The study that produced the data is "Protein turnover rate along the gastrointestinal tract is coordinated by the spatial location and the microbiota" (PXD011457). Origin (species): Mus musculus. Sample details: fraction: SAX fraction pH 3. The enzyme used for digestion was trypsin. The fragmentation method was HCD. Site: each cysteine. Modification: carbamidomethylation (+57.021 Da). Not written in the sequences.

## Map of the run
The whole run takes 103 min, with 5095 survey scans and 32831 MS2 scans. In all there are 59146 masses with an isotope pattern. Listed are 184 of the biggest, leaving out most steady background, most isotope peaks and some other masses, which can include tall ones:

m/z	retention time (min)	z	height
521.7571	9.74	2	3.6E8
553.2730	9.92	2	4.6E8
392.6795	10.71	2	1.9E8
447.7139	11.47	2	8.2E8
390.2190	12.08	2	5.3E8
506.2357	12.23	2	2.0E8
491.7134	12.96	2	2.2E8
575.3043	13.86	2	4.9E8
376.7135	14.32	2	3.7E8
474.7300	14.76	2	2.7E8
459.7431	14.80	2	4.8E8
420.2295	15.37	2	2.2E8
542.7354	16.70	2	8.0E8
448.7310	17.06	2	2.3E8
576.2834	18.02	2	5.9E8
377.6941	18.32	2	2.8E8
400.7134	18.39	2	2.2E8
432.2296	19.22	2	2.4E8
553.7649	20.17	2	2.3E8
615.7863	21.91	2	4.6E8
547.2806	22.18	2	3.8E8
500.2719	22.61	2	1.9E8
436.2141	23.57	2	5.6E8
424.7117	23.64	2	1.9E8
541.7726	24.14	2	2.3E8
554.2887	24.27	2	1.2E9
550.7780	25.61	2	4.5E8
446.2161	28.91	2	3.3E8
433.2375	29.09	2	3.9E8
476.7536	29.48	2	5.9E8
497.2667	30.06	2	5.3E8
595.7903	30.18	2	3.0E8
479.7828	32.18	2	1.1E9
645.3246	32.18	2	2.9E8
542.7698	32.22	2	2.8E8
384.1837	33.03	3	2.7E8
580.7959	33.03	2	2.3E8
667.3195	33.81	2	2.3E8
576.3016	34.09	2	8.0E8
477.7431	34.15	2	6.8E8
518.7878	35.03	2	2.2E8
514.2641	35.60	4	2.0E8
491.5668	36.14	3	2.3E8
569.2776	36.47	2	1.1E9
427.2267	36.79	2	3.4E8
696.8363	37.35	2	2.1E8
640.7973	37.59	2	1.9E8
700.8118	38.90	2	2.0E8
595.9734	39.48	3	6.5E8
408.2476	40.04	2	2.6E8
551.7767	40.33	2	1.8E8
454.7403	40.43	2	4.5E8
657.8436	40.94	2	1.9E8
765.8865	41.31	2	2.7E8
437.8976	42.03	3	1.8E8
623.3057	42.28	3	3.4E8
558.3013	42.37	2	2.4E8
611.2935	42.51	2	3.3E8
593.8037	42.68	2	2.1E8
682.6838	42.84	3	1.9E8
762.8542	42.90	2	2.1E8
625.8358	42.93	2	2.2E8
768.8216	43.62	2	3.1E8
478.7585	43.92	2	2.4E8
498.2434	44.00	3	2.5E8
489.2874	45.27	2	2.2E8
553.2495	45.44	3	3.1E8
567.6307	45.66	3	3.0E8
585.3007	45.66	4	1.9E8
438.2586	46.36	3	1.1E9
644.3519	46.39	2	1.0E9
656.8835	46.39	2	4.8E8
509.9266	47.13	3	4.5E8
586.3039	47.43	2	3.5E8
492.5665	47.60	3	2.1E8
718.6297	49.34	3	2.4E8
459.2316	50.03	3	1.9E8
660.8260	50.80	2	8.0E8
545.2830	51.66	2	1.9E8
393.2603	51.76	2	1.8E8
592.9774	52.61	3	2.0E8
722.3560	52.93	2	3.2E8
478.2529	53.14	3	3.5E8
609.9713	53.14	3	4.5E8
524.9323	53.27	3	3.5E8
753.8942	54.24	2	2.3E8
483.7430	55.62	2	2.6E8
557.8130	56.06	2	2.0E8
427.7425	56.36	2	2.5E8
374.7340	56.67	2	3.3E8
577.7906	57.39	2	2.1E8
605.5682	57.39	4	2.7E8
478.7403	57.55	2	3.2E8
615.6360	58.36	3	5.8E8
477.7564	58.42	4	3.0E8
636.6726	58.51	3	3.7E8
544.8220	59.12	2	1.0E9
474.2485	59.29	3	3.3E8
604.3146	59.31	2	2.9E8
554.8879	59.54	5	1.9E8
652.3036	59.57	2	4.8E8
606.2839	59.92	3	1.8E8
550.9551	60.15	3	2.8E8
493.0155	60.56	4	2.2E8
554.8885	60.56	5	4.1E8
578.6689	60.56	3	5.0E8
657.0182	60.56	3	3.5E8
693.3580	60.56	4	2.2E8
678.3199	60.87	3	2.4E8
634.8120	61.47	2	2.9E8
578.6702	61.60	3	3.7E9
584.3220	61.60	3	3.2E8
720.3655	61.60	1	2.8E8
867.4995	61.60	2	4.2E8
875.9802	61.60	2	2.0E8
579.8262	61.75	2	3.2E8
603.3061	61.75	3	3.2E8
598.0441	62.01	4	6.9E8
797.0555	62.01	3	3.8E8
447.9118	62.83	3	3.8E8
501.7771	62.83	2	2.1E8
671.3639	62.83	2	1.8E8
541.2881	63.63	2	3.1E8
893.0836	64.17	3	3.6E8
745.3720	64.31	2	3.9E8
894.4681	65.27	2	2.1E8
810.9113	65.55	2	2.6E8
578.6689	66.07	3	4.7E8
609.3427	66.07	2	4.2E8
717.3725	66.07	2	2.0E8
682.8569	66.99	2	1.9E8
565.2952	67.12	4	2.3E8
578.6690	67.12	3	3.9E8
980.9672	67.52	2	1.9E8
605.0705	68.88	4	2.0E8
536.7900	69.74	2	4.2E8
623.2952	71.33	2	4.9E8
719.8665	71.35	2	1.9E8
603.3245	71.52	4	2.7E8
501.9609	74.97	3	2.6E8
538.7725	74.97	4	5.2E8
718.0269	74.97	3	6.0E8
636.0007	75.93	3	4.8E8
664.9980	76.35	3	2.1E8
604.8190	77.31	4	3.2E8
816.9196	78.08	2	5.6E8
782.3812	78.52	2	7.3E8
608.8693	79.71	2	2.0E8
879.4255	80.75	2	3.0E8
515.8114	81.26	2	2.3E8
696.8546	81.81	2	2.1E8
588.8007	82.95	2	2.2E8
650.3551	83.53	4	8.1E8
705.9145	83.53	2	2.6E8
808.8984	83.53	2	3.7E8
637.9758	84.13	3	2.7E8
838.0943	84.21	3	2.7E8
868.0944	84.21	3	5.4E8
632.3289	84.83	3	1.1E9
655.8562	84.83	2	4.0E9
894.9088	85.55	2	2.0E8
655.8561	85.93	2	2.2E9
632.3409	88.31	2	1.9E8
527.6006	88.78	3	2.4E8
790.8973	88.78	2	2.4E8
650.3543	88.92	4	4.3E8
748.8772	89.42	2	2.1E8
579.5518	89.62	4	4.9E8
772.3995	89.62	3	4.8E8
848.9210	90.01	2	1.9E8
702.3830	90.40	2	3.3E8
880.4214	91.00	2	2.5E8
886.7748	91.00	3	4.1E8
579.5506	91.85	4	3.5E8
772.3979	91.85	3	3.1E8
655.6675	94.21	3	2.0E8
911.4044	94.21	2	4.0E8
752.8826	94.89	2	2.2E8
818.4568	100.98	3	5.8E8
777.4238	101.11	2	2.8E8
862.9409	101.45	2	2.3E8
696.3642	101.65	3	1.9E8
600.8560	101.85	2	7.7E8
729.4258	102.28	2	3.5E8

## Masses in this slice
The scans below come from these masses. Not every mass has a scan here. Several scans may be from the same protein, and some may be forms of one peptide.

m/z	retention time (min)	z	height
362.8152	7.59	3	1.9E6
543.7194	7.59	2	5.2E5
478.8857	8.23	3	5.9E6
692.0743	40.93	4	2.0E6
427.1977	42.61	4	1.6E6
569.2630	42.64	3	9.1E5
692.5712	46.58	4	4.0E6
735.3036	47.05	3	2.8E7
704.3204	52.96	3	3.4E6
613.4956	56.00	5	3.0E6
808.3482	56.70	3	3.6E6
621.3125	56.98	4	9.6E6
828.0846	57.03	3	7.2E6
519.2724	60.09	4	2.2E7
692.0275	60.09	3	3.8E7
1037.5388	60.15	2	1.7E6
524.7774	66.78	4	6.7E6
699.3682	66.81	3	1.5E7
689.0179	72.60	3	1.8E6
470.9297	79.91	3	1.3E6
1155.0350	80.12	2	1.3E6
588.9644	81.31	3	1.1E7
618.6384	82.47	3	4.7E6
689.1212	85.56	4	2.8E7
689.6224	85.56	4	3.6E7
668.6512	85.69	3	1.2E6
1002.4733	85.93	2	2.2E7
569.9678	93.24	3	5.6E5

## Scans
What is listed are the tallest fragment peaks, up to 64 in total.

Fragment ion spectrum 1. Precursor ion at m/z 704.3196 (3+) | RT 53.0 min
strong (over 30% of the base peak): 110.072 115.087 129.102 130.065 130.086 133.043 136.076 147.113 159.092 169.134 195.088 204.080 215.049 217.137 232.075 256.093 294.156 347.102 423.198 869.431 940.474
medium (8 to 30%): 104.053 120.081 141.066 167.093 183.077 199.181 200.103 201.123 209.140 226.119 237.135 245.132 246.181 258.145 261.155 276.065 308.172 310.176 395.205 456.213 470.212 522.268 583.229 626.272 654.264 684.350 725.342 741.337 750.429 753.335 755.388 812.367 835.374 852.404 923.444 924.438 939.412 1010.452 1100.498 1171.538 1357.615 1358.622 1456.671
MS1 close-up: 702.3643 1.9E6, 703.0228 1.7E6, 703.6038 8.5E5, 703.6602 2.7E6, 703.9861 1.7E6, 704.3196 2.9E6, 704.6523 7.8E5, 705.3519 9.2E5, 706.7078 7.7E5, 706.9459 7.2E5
Call: ACDLGHVWACANASRMYK via the M+1 peak 99%
Peak identities: immonium M = 104.053; immonium H = 110.072; y1-18 = 129.102; y1-17 = 130.086; immonium C(cam) = 133.043; immonium Y = 136.076; y1 = 147.113; immonium W = 159.092; GH-28 internal = 167.093; GH internal = 195.088; a2 = 204.080; HV-28 internal = 209.140; b2 = 232.075; HV internal = 237.135; CD internal = 276.065; GHV internal = 294.156; LGH internal = 308.172; y2 = 310.176; b3 = 347.102; DLGH internal = 423.198; b8^2+ = 470.212; a6 = 626.272; b6 = 654.264; y5 = 684.350; a7 = 725.342; b7 = 753.335; y6 = 755.388; b15^2+ = 835.374; y7-17 = 852.404; y7 = 869.431; y8-17 = 923.444; b8 = 939.412; y8 = 940.474; b9 = 1010.452; y9 = 1100.498; y10 = 1171.538; y11 = 1357.615; y11 M+1 = 1358.622; y12 = 1456.671

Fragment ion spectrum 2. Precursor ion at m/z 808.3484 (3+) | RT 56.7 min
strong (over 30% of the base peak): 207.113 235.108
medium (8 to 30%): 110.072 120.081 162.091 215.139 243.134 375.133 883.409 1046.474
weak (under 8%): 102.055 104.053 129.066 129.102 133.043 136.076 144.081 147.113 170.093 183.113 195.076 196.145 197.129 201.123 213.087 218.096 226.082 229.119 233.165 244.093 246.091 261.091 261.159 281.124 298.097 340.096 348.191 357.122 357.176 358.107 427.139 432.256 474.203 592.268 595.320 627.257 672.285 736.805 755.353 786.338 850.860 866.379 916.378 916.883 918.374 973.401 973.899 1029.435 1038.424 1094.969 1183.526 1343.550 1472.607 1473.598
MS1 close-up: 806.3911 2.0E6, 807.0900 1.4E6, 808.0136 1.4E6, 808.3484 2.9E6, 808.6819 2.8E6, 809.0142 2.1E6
Call: SFLENMEVECHYQCYREK via the M+1 peak 98%
Peak identities: immonium E = 102.055; immonium M = 104.053; immonium H = 110.072; immonium F = 120.081; y1-18 = 129.102; immonium C(cam) = 133.043; immonium Y = 136.076; y1 = 147.113; EV-28 internal = 201.123; a2 = 207.113; LE-28 internal = 215.139; NM-28 internal = 218.096; EN-18 internal = 226.082; EV internal = 229.119; FL-28 internal = 233.165; b2 = 235.108; LE internal = 243.134; EN internal = 244.093; NM internal = 246.091; ME internal = 261.091; FL internal = 261.159; CH internal = 298.097; b3 = 348.191; ENM-18 internal = 357.122; LEN internal = 357.176; ENM internal = 375.133; ECH internal = 427.139; y3 = 432.256; NMEV internal = 474.203; y8^2+ = 592.268; y4 = 595.320; y9^2+ = 672.285; y10^2+ = 736.805; y5 = 755.353; y11^2+ = 786.338; y12^2+ = 850.860; y6-17 = 866.379; y6 = 883.409; y13^2+ = 916.378; y13^2+ M+1 = 916.883; y14^2+ = 973.401; y14^2+ M+1 = 973.899; y7-17 = 1029.435; y7 = 1046.474; y8 = 1183.526; y9 = 1343.550; y10 = 1472.607; y10 M+1 = 1473.598

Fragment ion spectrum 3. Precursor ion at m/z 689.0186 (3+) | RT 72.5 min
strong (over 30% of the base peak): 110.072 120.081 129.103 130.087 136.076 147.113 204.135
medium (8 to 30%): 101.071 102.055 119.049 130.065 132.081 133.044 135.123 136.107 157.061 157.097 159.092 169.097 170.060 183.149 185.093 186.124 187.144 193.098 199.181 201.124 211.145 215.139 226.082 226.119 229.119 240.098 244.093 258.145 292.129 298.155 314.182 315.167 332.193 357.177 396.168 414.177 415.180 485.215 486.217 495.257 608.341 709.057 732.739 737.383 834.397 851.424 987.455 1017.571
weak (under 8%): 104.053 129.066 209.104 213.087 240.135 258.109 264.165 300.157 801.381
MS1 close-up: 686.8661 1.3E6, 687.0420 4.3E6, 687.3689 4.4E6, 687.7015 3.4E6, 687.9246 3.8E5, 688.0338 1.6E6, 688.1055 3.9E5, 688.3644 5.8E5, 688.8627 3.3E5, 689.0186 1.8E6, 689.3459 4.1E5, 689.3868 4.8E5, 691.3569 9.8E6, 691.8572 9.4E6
Call: WKQTEQADLINELYQGK via the M+1 peak 99%
Peak identities: immonium Q = 101.071; immonium E = 102.055; y1-18 = 129.103; y1-17 = 130.087; immonium Y = 136.076; y1 = 147.113; immonium W = 159.092; y2-18 = 186.124; y2 = 204.135; b2-17 = 298.155; ADL internal = 300.157; y3-18 = 314.182; y3-17 = 315.167; y3 = 332.193; INE internal = 357.177; y4 = 495.257; y5 = 608.341; y6 = 737.383; y7-17 = 834.397; y7 = 851.424; b8 = 987.455

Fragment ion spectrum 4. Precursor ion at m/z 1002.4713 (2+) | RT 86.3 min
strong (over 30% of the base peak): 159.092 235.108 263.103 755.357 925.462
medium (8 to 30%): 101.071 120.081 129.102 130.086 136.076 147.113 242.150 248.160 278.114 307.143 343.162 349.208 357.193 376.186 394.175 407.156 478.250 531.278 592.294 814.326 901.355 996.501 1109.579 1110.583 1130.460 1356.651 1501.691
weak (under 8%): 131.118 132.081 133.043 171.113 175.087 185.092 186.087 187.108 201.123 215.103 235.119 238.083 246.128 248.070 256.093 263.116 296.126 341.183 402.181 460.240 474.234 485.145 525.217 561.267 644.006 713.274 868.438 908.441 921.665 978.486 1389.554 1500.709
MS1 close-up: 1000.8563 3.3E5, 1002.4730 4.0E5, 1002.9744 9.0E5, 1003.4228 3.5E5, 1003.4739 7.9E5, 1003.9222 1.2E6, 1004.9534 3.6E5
Call: DFLQGSSCIAGIYNETTK 99%
Peak identities: immonium Q = 101.071; immonium F = 120.081; y1-18 = 129.102; y1-17 = 130.086; immonium C(cam) = 133.043; immonium Y = 136.076; y1 = 147.113; GI internal = 171.113; QG internal = 186.087; a2 = 235.108; LQ internal = 242.150; SC internal = 248.070; y2 = 248.160; b2 = 263.103; YN internal = 278.114; y3 = 349.208; b3 = 376.186; CIAG internal = 402.181; YNE internal = 407.156; y4-18 = 460.240; y4 = 478.250; b5 = 561.267; y5 = 592.294; y6 = 755.357; y7 = 868.438; y8-17 = 908.441; y8 = 925.462; y9-18 = 978.486; y9 = 996.501; y10 = 1109.579; y10 M+1 = 1110.583; y12 = 1356.651; y14 = 1500.709

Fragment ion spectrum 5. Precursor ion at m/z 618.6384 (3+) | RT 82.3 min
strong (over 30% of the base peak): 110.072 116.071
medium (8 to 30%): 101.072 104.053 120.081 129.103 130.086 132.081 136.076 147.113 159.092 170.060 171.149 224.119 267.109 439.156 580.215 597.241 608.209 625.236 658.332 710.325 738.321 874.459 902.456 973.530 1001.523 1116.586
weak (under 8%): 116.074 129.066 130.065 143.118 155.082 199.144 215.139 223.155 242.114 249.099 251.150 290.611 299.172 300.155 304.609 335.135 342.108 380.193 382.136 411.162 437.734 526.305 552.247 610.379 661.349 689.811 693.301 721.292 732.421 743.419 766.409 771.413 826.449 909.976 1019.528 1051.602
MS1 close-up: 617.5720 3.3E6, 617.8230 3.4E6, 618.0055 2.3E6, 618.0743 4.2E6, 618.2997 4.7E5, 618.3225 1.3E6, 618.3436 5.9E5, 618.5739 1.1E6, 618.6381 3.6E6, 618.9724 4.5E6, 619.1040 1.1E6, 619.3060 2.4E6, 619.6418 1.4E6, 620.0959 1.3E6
Call: WGDEHIPGSPYRIMVP 90%
Peak identities: immonium M = 104.053; immonium H = 110.072; y1 = 116.071; immonium Y = 136.076; immonium W = 159.092; y2 = 215.139; PGS internal = 242.114; EHI internal = 380.193; DEH internal = 382.136; GDEH internal = 439.156; a5 = 597.241; b5 = 625.236; PGSPYR internal = 658.332; PYRIM internal = 661.349; b12-17^2+ = 689.811; a6 = 710.325; b6 = 738.321; y9-18 = 1001.523; y9 = 1019.528; y10 = 1116.586

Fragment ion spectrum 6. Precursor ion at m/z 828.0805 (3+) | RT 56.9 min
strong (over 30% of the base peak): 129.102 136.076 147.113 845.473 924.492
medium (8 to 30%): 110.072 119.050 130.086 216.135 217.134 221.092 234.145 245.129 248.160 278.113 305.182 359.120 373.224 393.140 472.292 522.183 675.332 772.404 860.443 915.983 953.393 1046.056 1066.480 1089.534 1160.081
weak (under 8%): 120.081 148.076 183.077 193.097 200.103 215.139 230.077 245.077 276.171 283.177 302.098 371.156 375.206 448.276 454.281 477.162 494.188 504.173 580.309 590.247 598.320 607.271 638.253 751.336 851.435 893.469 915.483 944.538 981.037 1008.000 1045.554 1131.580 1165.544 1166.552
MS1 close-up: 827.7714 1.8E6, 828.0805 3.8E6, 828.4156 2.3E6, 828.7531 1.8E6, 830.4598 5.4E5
Call: YGGDEIPFSPYRVRAVPTGDASK 90%
Peak identities: immonium F = 120.081; y1-18 = 129.102; y1-17 = 130.086; immonium Y = 136.076; y1 = 147.113; a2 = 193.097; y2-18 = 216.135; PF-28 internal = 217.134; b2 = 221.092; GGD internal = 230.077; y2 = 234.145; DE internal = 245.077; PF internal = 245.129; b3 = 278.113; GDE internal = 302.098; y3 = 305.182; GGDE internal = 359.120; PTGD internal = 371.156; b4 = 393.140; a5 = 494.188; b5-18 = 504.173; b5 = 522.183; y7 = 675.332; y17-18^2+ = 915.483; y17-17^2+ = 915.983; y17^2+ = 924.492; y18^2+ = 981.037; y19^2+ = 1045.554; y19^2+ M+1 = 1046.056; b20^2+ = 1089.534; y21^2+ = 1131.580; y22^2+ = 1160.081
Probable second peptide in the scan: AQDEGHLSDIVPFKVPGKDTVTK [z=3] - b2 = 200.103; y2 = 248.160; y4 = 448.276; b6 = 638.253; b7 = 751.336; y8 = 845.473; y9 = 944.538; b9 = 953.393; b10 = 1066.480; b11 = 1165.544

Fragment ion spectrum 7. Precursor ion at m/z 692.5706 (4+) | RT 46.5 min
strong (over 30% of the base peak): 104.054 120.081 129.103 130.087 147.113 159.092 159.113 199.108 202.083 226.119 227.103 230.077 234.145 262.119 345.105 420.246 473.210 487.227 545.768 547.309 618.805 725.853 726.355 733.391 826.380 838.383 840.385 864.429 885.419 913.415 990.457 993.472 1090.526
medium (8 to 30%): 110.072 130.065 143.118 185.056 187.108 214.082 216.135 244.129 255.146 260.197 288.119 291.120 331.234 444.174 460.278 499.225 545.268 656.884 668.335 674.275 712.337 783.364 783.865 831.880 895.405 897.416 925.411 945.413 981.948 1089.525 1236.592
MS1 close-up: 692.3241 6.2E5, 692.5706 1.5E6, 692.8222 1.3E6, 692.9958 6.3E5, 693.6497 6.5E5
Call: N[+0.9840]GVGNSSGLGGSVNDDVFSSSRHDSVSK via the M+1 peak 75%; NGVGN[+0.9840]SSGLGGSVNDDVFSSSRHDSVSK via the M+1 peak 10%
Peak identities (first sequence): immonium H = 110.072; immonium F = 120.081; y1-18 = 129.103; y1-17 = 130.087; y1 = 147.113; GGS internal = 202.083; y2-18 = 216.135; y2 = 234.145; a3 = 244.129; NDD internal = 345.105; y4 = 420.246; VNDD internal = 444.174; y10^2+ = 545.268; y10^2+ M+1 = 545.768; y11^2+ = 618.805; y12^2+ = 668.335; b8 = 674.275; y13^2+ = 725.853; y13^2+ M+1 = 726.355; y14^2+ = 783.364; y14^2+ M+1 = 783.865; y15-17^2+ = 831.880; y15^2+ = 840.385; y19-17^2+ = 981.948; y19^2+ = 990.457; y10 = 1089.525; y10 M+1 = 1090.526; y11 = 1236.592

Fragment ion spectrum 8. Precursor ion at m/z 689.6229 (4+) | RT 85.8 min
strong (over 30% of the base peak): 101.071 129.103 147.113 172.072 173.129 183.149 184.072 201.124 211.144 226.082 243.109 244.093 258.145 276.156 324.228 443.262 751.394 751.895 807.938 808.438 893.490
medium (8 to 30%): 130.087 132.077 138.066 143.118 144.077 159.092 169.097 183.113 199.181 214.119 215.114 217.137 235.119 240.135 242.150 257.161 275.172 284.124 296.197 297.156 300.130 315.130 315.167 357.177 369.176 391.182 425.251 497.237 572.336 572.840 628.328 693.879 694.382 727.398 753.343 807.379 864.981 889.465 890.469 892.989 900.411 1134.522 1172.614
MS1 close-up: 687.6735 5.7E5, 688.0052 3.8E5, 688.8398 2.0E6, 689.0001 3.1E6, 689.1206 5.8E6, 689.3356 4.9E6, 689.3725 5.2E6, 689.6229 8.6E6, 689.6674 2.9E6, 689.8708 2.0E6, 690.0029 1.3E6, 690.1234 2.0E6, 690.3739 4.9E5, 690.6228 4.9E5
Call: LSLQDAVNQGLIDQDMATRLKPAQK via the M+2 peak 90%
Peak identities: immonium Q = 101.071; y1-18 = 129.103; y1-17 = 130.087; y1 = 147.113; a2 = 173.129; b2-18 = 183.113; b2 = 201.124; y2-18 = 257.161; y2-17 = 258.145; y2 = 275.172; b3-18 = 296.197; PAQ internal = 297.156; NQG internal = 300.130; QDA internal = 315.130; LQD internal = 357.177; y4-18 = 425.251; y4 = 443.262; y10^2+ = 572.336; y10^2+ M+1 = 572.840; b6 = 628.328; y12^2+ = 693.879; y12^2+ M+1 = 694.382; b7 = 727.398; y13^2+ = 751.394; y13^2+ M+1 = 751.895; y14^2+ = 807.938; y14^2+ M+1 = 808.438; y16^2+ = 892.989; y16^2+ M+1 = 893.490

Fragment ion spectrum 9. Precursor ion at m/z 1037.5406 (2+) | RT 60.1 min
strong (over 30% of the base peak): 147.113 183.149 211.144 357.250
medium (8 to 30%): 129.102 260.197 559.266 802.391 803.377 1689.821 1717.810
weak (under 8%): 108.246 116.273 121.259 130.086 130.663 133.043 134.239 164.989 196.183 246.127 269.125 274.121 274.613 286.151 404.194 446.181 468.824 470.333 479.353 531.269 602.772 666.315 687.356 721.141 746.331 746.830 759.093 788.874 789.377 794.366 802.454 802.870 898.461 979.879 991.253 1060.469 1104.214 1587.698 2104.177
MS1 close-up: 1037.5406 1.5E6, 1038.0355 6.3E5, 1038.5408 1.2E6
Call: ERCIKDEETGLCLLPLK 99%
Peak identities: y1-18 = 129.102; y1-17 = 130.086; immonium C(cam) = 133.043; y1 = 147.113; LP-28 internal = 183.149; LP internal = 211.144; CI-28 internal = 246.127; y2 = 260.197; b2-17 = 269.125; CI internal = 274.121; b2 = 286.151; y3 = 357.250; b3 = 446.181; y4 = 470.333; a4 = 531.269; b4 = 559.266; b11^2+ = 666.315; b5 = 687.356; b12^2+ = 746.331; b12^2+ M+1 = 746.830; b13-17^2+ = 794.366; b6 = 802.391; b13^2+ = 802.870; b8 = 1060.469; b13-17 = 1587.698; a14 = 1689.821; b14 = 1717.810

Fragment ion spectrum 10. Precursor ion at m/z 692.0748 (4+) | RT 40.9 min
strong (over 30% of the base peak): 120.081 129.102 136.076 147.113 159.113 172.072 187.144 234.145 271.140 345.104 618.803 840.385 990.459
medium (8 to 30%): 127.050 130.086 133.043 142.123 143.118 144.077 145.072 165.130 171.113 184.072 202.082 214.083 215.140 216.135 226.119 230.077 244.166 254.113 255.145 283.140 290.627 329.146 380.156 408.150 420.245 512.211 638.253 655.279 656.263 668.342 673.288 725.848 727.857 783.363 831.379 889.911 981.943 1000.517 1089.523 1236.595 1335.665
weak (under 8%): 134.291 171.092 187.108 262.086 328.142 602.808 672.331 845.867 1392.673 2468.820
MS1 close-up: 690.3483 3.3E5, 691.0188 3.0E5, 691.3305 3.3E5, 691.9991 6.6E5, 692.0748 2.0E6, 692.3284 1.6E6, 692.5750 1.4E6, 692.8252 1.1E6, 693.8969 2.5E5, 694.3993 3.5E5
Call: NGVGNSSGLGGSVNDDVFSSSRHDSVSK 99%
Peak identities: immonium F = 120.081; y1-18 = 129.102; y1-17 = 130.086; GL-28 internal = 143.118; a2 = 144.077; y1 = 147.113; SV-28 internal = 159.113; GL internal = 171.113; b2 = 172.072; NS-18 internal = 184.072; SV internal = 187.108; NS internal = 202.082; y2-18 = 216.135; ND internal = 230.077; y2 = 234.145; b3-17 = 254.113; b3 = 271.140; VND internal = 329.146; NDD internal = 345.104; y4 = 420.245; b6-17 = 512.211; y11^2+ = 618.803; b8-18 = 655.279; b8-17 = 656.263; y12^2+ = 668.342; y6 = 672.331; b8 = 673.288; y13^2+ = 725.848; y14^2+ = 783.363; y15-18^2+ = 831.379; y15^2+ = 840.385; y16^2+ = 889.911; y19-17^2+ = 981.943; y19^2+ = 990.459; y10 = 1089.523; y11 = 1236.595; y12 = 1335.665

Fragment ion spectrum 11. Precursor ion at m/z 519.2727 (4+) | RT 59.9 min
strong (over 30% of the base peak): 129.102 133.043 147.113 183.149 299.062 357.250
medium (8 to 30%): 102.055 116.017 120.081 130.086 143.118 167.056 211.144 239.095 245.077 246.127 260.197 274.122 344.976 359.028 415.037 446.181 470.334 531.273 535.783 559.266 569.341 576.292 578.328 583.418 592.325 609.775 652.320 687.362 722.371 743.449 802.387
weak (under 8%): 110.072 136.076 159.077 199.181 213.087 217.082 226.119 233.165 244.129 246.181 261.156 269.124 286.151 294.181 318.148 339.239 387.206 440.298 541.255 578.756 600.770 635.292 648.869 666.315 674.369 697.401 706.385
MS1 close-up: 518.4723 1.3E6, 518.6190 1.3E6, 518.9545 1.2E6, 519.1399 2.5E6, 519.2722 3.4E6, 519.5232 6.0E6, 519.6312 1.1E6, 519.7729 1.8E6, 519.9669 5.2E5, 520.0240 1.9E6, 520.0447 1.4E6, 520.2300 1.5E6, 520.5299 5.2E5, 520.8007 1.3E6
The same neutral mass as scan 9, at another charge and at about the same time. The peaks in common include that scan's b4, b5, b6, b11^2+, y1, y2, y3 and y4.
Call: ERCIKDEETGLCLLPLK 99%
Peak identities: a1 = 102.055; y1-18 = 129.102; y1-17 = 130.086; immonium C(cam) = 133.043; y1 = 147.113; y2 = 260.197; b2-17 = 269.124; b2 = 286.151; y3-18 = 339.239; y3 = 357.250; LCL internal = 387.206; b3 = 446.181; y4 = 470.334; a4 = 531.273; b4-18 = 541.255; b4 = 559.266; y5 = 583.418; b10-18^2+ = 600.770; b10^2+ = 609.775; b11^2+ = 666.315; b5 = 687.362; y6 = 743.449; b6 = 802.387

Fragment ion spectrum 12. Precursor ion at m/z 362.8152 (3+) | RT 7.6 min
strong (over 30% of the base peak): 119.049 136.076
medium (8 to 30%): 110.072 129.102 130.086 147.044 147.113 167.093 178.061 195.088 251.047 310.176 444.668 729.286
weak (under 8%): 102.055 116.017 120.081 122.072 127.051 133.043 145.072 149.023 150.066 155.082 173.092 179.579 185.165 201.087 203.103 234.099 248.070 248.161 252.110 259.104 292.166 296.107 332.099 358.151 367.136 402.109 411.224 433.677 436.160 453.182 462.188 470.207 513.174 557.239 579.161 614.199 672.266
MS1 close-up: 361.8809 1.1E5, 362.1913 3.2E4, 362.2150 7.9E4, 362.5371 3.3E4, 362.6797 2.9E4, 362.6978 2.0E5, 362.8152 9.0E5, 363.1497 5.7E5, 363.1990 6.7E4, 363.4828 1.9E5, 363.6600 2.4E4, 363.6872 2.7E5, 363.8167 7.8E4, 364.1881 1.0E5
Call: YGHGDSCYK 99%
Peak identities: immonium H = 110.072; y1-18 = 129.102; y1-17 = 130.086; immonium C(cam) = 133.043; immonium Y = 136.076; y1 = 147.113; GH-28 internal = 167.093; b3^2+ = 179.579; GH internal = 195.088; SC internal = 248.070; GHG internal = 252.110; y2-18 = 292.166; y2 = 310.176; b3 = 358.151; GHGD internal = 367.136; y7^2+ = 433.677; y3-17 = 453.182; y8^2+ = 462.188; y3 = 470.207; y4 = 557.239; y5 = 672.266; y6 = 729.286

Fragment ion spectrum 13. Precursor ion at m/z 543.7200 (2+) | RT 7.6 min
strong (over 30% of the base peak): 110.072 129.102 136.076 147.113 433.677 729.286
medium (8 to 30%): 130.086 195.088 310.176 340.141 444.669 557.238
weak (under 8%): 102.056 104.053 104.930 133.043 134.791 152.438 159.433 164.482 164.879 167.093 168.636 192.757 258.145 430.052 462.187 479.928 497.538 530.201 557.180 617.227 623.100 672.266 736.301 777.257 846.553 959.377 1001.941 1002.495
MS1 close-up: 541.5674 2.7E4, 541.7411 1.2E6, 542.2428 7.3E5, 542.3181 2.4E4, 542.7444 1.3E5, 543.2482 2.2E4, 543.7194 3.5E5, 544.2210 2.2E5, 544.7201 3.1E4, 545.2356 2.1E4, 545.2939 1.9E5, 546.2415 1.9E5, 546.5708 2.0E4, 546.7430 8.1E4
Same neutral mass as scan 12, in a different charge state and at about the same time. Recurring here: that scan's y1, y2, y4, y5, y6, y7^2+ and y8^2+.
Call: YGHGDSCYK 99%
Peak identities: immonium H = 110.072; y1-18 = 129.102; y1-17 = 130.086; immonium C(cam) = 133.043; immonium Y = 136.076; y1 = 147.113; GH-28 internal = 167.093; GH internal = 195.088; y2 = 310.176; b3-18 = 340.141; y7^2+ = 433.677; y8^2+ = 462.187; b5 = 530.201; y4 = 557.238; b6 = 617.227; y5 = 672.266; y6 = 729.286; b7 = 777.257

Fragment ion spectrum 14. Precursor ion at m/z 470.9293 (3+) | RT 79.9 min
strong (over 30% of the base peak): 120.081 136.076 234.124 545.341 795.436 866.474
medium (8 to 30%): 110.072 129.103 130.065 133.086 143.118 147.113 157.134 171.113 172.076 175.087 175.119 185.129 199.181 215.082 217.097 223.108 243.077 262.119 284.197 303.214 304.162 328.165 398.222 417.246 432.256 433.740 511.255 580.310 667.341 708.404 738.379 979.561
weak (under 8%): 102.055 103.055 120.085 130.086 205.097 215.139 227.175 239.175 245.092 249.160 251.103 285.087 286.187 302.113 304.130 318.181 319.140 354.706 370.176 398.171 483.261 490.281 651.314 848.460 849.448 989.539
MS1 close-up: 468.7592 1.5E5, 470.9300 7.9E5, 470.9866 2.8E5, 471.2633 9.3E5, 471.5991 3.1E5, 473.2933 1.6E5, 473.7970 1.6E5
Call: NFGLIASYLERK 99%
Peak identities: immonium E = 102.055; immonium F = 120.081; y1-18 = 129.103; y1-17 = 130.086; immonium Y = 136.076; GL-28 internal = 143.118; y1 = 147.113; IA-28 internal = 157.134; GL internal = 171.113; IA internal = 185.129; LI-28 internal = 199.181; FG internal = 205.097; SY-28 internal = 223.108; LI internal = 227.175; a2 = 234.124; b2-17 = 245.092; SY internal = 251.103; b2 = 262.119; GLI internal = 284.197; y2-17 = 286.187; b3-17 = 302.113; y2 = 303.214; FGL internal = 318.181; b3 = 319.140; y5^2+ = 354.706; y6^2+ = 398.222; y3 = 432.256; y7^2+ = 433.740; y8^2+ = 490.281; y4 = 545.341; y5 = 708.404; y6 = 795.436; y7-18 = 848.460; y7-17 = 849.448; y7 = 866.474; y8 = 979.561

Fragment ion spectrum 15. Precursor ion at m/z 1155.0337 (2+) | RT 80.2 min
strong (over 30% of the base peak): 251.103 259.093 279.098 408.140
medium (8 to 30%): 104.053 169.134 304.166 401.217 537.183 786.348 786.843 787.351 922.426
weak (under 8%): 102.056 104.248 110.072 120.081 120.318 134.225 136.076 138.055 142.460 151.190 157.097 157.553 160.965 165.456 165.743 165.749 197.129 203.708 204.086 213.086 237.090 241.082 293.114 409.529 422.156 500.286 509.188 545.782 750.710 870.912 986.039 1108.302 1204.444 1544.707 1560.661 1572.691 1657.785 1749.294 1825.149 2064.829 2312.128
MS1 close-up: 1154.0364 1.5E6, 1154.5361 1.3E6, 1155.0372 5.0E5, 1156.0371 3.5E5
Call: DYEEIGPSICRHNPVFGVMS via the M+2 peak 85%; something unlisted 15%
Peak identities: immonium E = 102.056; immonium M = 104.053; immonium H = 110.072; immonium F = 120.081; immonium Y = 136.076; GV internal = 157.097; PV-28 internal = 169.134; PV internal = 197.129; y2 = 237.090; EE-18 internal = 241.082; a2 = 251.103; EE internal = 259.093; b2 = 279.098; YE internal = 293.114; VFG internal = 304.166; PVFG internal = 401.217; b3 = 408.140; YEE internal = 422.156; PVFGV internal = 500.286; a4 = 509.188; b4 = 537.183; b13^2+ = 786.348; b13^2+ M+1 = 786.843; b13^2+ M+2 = 787.351; y15 = 1657.785

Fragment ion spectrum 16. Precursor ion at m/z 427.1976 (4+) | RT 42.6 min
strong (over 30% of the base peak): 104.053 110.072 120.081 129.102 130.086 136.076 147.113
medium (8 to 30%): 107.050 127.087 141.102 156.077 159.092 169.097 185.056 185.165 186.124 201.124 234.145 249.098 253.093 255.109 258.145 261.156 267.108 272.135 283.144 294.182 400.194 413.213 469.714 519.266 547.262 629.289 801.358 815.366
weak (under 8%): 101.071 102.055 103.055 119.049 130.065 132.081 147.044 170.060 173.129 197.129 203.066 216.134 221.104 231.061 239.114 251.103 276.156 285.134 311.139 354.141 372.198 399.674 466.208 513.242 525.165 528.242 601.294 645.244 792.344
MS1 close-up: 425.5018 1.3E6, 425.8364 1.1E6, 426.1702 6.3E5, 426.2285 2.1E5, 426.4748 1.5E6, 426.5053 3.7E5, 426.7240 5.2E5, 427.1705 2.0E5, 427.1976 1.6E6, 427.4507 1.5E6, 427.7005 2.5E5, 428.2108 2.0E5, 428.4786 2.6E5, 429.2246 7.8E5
Call: DRQFMNVWTDHEK 99%
Peak identities: immonium Q = 101.071; immonium E = 102.055; immonium M = 104.053; immonium H = 110.072; immonium F = 120.081; y1-18 = 129.102; y1-17 = 130.086; y1 = 147.113; immonium W = 159.092; HE-28 internal = 239.114; HE-18 internal = 249.098; DH internal = 253.093; b2-17 = 255.109; y2-18 = 258.145; HE internal = 267.108; b2 = 272.135; y2 = 276.156; TDH internal = 354.141; a3 = 372.198; y6-17^2+ = 399.674; b3 = 400.194; y3 = 413.213; a4 = 519.266; y4 = 528.242; b4 = 547.262; y5 = 629.289; b6 = 792.344; y6 = 815.366

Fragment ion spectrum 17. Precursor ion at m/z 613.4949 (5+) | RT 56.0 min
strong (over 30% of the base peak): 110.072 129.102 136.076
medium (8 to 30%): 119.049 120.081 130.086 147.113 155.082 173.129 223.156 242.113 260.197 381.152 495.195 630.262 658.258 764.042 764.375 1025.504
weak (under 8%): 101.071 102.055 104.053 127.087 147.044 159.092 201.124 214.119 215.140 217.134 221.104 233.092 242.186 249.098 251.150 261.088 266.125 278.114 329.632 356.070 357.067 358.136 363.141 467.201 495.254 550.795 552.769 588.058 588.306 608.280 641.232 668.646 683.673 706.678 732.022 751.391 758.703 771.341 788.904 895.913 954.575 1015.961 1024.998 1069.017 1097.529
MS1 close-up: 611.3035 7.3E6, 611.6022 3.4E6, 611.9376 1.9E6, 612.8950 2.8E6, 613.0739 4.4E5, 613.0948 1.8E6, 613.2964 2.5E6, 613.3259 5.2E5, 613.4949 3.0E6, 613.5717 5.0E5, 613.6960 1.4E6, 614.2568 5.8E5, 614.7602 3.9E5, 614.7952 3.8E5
Call: YNDQHIPGSPFTARVTGDDSMRMSHLK via the M+3 peak 90%
Peak identities: immonium Q = 101.071; immonium M = 104.053; immonium H = 110.072; immonium F = 120.081; PG-28 internal = 127.087; y1-18 = 129.102; y1-17 = 130.086; immonium Y = 136.076; y1 = 147.113; PG internal = 155.082; VT-28 internal = 173.129; VT internal = 201.124; HI-28 internal = 223.156; PGS internal = 242.113; y2-18 = 242.186; HI internal = 251.150; y2 = 260.197; b2-17 = 261.088; QH internal = 266.125; b2 = 278.114; b5^2+ = 329.632; NDQ internal = 358.136; DQH internal = 381.152; NDQH internal = 495.195; y8^2+ = 495.254; y9^2+ = 552.769; a5 = 630.262; b5-17 = 641.232; b5 = 658.258; y18^3+ = 683.673; y21^3+ = 764.042; y21^3+ M+1 = 764.375; b6 = 771.341; y18^2+ = 1024.998; y18^2+ M+1 = 1025.504

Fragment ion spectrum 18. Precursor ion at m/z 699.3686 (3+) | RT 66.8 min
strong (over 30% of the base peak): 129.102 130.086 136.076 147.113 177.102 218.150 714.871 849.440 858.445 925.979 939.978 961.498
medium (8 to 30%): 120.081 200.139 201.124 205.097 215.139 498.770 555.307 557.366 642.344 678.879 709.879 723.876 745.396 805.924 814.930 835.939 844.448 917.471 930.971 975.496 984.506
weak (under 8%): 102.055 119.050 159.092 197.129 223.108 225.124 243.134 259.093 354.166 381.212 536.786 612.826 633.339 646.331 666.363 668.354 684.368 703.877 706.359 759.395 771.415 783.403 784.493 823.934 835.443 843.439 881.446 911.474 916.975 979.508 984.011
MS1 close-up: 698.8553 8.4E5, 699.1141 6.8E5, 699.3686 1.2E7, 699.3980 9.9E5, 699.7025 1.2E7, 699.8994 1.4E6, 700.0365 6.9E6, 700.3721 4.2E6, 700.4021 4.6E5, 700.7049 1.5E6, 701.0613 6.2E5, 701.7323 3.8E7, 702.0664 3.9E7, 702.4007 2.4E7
Call: GFIDGRAAQRLQDISSYAK 99%
Peak identities: immonium F = 120.081; y1-18 = 129.102; y1-17 = 130.086; immonium Y = 136.076; y1 = 147.113; a2 = 177.102; y2-18 = 200.139; y2-17 = 201.124; b2 = 205.097; y2 = 218.150; y3 = 381.212; b10^2+ = 536.786; b6 = 646.331; b13-17^2+ = 706.359; b13^2+ = 714.871; b14^2+ = 771.415; b15-18^2+ = 805.924; b15^2+ = 814.930; y15-17^2+ = 823.934; b16-18^2+ = 849.440; b16^2+ = 858.445; y16-17^2+ = 881.446; b17-18^2+ = 930.971; b17^2+ = 939.978; b18^2+ = 975.496

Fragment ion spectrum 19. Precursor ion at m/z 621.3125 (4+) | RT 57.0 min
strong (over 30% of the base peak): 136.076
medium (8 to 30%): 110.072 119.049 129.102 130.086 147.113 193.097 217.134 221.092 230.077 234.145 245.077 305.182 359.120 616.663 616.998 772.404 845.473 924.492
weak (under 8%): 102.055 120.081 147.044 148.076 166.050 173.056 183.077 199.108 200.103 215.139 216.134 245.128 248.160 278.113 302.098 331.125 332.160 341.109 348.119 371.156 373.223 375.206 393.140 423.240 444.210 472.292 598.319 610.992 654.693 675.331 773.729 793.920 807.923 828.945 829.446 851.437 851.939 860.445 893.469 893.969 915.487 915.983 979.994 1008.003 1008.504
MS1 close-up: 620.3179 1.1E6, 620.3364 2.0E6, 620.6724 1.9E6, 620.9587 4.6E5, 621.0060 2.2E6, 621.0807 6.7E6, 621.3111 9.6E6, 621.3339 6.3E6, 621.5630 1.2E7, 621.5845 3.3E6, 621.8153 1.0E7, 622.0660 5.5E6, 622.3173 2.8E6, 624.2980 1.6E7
Same neutral mass as scan 6, at another charge and at about the same time. Shared peaks include scan 6's b2, b3, b4, y1, y2, y3, y7 and y17^2+.
Call: YGGDEIPFSPYRVRAVPTGDASK 90%
Peak identities: immonium E = 102.055; immonium F = 120.081; y1-18 = 129.102; y1-17 = 130.086; immonium Y = 136.076; y1 = 147.113; GD internal = 173.056; a2 = 193.097; PT internal = 199.108; y2-18 = 216.134; PF-28 internal = 217.134; b2 = 221.092; GGD internal = 230.077; y2 = 234.145; DE internal = 245.077; PF internal = 245.128; b3 = 278.113; GDE internal = 302.098; y3 = 305.182; GDAS internal = 331.125; PFS internal = 332.160; GGDE internal = 359.120; PTGD internal = 371.156; b4 = 393.140; y17^3+ = 616.663; y17^3+ M+1 = 616.998; y7 = 675.331; y22^3+ = 773.729; y15-17^2+ = 793.920; y17-18^2+ = 915.487; y17-17^2+ = 915.983; y17^2+ = 924.492

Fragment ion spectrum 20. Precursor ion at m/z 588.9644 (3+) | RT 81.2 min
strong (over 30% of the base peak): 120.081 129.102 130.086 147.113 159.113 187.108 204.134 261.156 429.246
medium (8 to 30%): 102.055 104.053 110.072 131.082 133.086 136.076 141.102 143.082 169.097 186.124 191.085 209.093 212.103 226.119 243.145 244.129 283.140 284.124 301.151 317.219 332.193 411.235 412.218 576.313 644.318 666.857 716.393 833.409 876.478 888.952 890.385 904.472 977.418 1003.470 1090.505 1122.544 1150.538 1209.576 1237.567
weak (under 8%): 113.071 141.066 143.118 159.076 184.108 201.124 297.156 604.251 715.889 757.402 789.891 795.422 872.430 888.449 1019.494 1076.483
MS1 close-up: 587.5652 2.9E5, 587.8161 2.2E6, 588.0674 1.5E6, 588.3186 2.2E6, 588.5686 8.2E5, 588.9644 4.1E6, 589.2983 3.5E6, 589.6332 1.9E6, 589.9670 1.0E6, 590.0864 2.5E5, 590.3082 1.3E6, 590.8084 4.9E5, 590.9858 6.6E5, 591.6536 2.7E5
Call: VSMDNRLMELFPANK 99%
Peak identities: immonium E = 102.055; immonium M = 104.053; immonium F = 120.081; y1-18 = 129.102; y1-17 = 130.086; y2^2+ = 131.082; y1 = 147.113; a2 = 159.113; b2-18 = 169.097; b2 = 187.108; y2-18 = 243.145; y2-17 = 244.129; y2 = 261.156; PAN internal = 283.140; y3 = 332.193; y4-18 = 411.235; y4-17 = 412.218; y4 = 429.246; y5 = 576.313; y11^2+ = 666.857; y13^2+ = 789.891; y14^2+ = 833.409; b9 = 1076.483

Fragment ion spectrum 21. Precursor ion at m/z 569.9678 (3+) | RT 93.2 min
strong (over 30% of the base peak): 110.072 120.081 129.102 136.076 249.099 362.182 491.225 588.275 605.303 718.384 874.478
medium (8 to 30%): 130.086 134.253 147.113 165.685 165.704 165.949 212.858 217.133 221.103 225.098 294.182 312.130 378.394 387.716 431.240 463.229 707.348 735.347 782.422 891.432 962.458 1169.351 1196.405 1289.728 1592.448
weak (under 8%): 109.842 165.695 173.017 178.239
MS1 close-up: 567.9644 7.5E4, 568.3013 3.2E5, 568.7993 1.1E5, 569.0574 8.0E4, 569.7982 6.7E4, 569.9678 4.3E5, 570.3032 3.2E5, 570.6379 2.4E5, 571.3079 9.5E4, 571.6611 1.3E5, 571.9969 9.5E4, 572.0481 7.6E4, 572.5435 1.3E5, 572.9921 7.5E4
Call: [-17.0265]-QHLEPFVGVLSSHFK 99%
Peak identities: immonium H = 110.072; immonium F = 120.081; y1-18 = 129.102; y1-17 = 130.086; y1 = 147.113; a2 = 221.103; SH internal = 225.098; b2 = 249.099; y2 = 294.182; SSH internal = 312.130; b3 = 362.182; y3 = 431.240; a4 = 463.229; b4 = 491.225; b5 = 588.275; y5 = 605.303; a6 = 707.348; y6 = 718.384; b6 = 735.347; y8 = 874.478; b8 = 891.432

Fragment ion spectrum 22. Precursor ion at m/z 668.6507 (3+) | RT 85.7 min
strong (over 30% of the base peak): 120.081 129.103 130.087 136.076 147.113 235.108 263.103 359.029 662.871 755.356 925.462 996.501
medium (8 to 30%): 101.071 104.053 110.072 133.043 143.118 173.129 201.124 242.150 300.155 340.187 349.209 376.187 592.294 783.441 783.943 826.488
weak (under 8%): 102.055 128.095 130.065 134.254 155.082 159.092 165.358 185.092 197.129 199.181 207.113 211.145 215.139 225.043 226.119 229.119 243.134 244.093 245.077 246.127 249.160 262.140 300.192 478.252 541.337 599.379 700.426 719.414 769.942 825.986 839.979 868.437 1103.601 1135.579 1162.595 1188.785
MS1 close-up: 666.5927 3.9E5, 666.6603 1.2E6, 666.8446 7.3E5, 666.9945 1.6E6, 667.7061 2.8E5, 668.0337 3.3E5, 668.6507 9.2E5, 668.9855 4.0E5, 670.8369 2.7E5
The same neutral mass as scan 4, in a different charge state. Recurring here: scan 4's y1, y3, y4, y5, y6, y7, y8 and y9.
Call: DFLQGSSCIAGIYNETTK 99%
Peak identities: immonium Q = 101.071; immonium E = 102.055; immonium F = 120.081; y1-18 = 129.103; y1-17 = 130.087; immonium C(cam) = 133.043; immonium Y = 136.076; y1 = 147.113; a2 = 235.108; LQ internal = 242.150; NE internal = 244.093; b2 = 263.103; y3 = 349.209; b3 = 376.187; y4 = 478.252; y5 = 592.294; y6 = 755.356; y7 = 868.437; y8 = 925.462; y9 = 996.501

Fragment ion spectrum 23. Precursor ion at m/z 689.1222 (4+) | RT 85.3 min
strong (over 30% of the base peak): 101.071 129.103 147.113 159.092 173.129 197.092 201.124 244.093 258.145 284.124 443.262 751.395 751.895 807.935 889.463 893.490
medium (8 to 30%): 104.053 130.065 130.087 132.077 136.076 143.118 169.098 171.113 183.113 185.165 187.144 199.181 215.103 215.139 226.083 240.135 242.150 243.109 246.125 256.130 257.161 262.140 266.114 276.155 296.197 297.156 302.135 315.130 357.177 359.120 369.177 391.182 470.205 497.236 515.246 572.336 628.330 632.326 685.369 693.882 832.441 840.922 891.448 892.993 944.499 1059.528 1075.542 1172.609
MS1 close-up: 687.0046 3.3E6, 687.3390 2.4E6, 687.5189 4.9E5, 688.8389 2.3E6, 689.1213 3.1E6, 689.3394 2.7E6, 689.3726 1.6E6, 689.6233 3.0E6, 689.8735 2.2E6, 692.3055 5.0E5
Call: LSLQDAVNQGLIDQDMATRLKPAQK 90%
Peak identities: immonium Q = 101.071; immonium M = 104.053; y1-18 = 129.103; y1-17 = 130.087; y1 = 147.113; a2 = 173.129; b2-18 = 183.113; b2 = 201.124; y2-18 = 257.161; y2-17 = 258.145; b3-18 = 296.197; PAQ internal = 297.156; QDA internal = 315.130; LQD internal = 357.177; DQD internal = 359.120; y4 = 443.262; y10^2+ = 572.336; b6 = 628.330; y12-17^2+ = 685.369; y12^2+ = 693.882; y13^2+ = 751.395; y13^2+ M+1 = 751.895; y14^2+ = 807.935; y16^2+ = 892.993; y16^2+ M+1 = 893.490

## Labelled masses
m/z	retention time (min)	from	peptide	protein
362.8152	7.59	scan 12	YGHGDSCYK	Coa7
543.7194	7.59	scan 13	YGHGDSCYK	Coa7
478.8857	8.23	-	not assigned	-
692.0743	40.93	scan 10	NGVGNSSGLGGSVNDDVFSSSRHDSVSK	Dsp
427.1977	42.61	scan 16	DRQFMNVWTDHEK	Ncor1
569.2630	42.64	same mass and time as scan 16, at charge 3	DRQFMNVWTDHEK	Ncor1
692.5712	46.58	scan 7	N[+0.9840]GVGNSSGLGGSVNDDVFSSSRHDSVSK via the M+1 peak (uncertain)	Dsp
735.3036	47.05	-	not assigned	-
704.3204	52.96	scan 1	ACDLGHVWACANASRMYK via the M+1 peak	Coa7
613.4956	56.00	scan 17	YNDQHIPGSPFTARVTGDDSMRMSHLK via the M+3 peak	Flna
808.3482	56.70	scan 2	SFLENMEVECHYQCYREK via the M+1 peak	Coa7
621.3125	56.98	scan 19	YGGDEIPFSPYRVRAVPTGDASK	Flna
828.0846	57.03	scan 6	YGGDEIPFSPYRVRAVPTGDASK	Flna
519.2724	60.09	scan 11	ERCIKDEETGLCLLPLK	Dsp
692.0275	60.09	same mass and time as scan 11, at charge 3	ERCIKDEETGLCLLPLK	Dsp
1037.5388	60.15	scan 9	ERCIKDEETGLCLLPLK	Dsp
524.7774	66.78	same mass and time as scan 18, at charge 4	GFIDGRAAQRLQDISSYAK	Dsp
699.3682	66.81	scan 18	GFIDGRAAQRLQDISSYAK	Dsp
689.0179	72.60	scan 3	WKQTEQADLINELYQGK via the M+1 peak	Usp47
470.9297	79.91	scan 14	NFGLIASYLERK	Ncor1
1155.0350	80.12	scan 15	DYEEIGPSICRHNPVFGVMS via the M+2 peak	Actr3
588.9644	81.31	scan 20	VSMDNRLMELFPANK	Bzw1
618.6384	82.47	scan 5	WGDEHIPGSPYRIMVP	Flna
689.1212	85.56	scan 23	LSLQDAVNQGLIDQDMATRLKPAQK	Dsp
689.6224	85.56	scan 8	LSLQDAVNQGLIDQDMATRLKPAQK via the M+2 peak	Dsp
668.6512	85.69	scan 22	DFLQGSSCIAGIYNETTK	Dsp
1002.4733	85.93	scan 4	DFLQGSSCIAGIYNETTK	Dsp
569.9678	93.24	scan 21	[-17.0265]-QHLEPFVGVLSSHFK	Usp47

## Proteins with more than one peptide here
- Scans 1, 2, 12 and 13: 3 peptides of Cytochrome c oxidase assembly factor 7 (Coa7, Q921H9). These scans cover residues 15-32, 65-73 and 178-195 of its 231 residues.
- Scans 3 and 21: 2 peptides of Ubiquitin carboxyl-terminal hydrolase 47 (Usp47, Q8BY87). These scans cover residues 288-304 and 1068-1082 of its 1376 residues.
- Scans 4, 7, 8, 9, 10, 11, 18, 22 and 23: 5 peptides of Desmoplakin (Dsp, E9Q557). These scans cover residues 2264-2281, 2443-2459, 2577-2604, 2681-2705 and 2766-2784 of its 2883 residues.
- Scans 5, 6, 17 and 19: 3 peptides of Filamin-A (Flna, Q8BTM8). These scans cover residues 1622-1644, 1938-1964 and 2632-2647 of its 2647 residues.
- Scans 14 and 16: 2 peptides of Nuclear receptor corepressor 1 (Ncor1, Q60974). These scans cover residues 433-445 and 458-469 of its 2453 residues.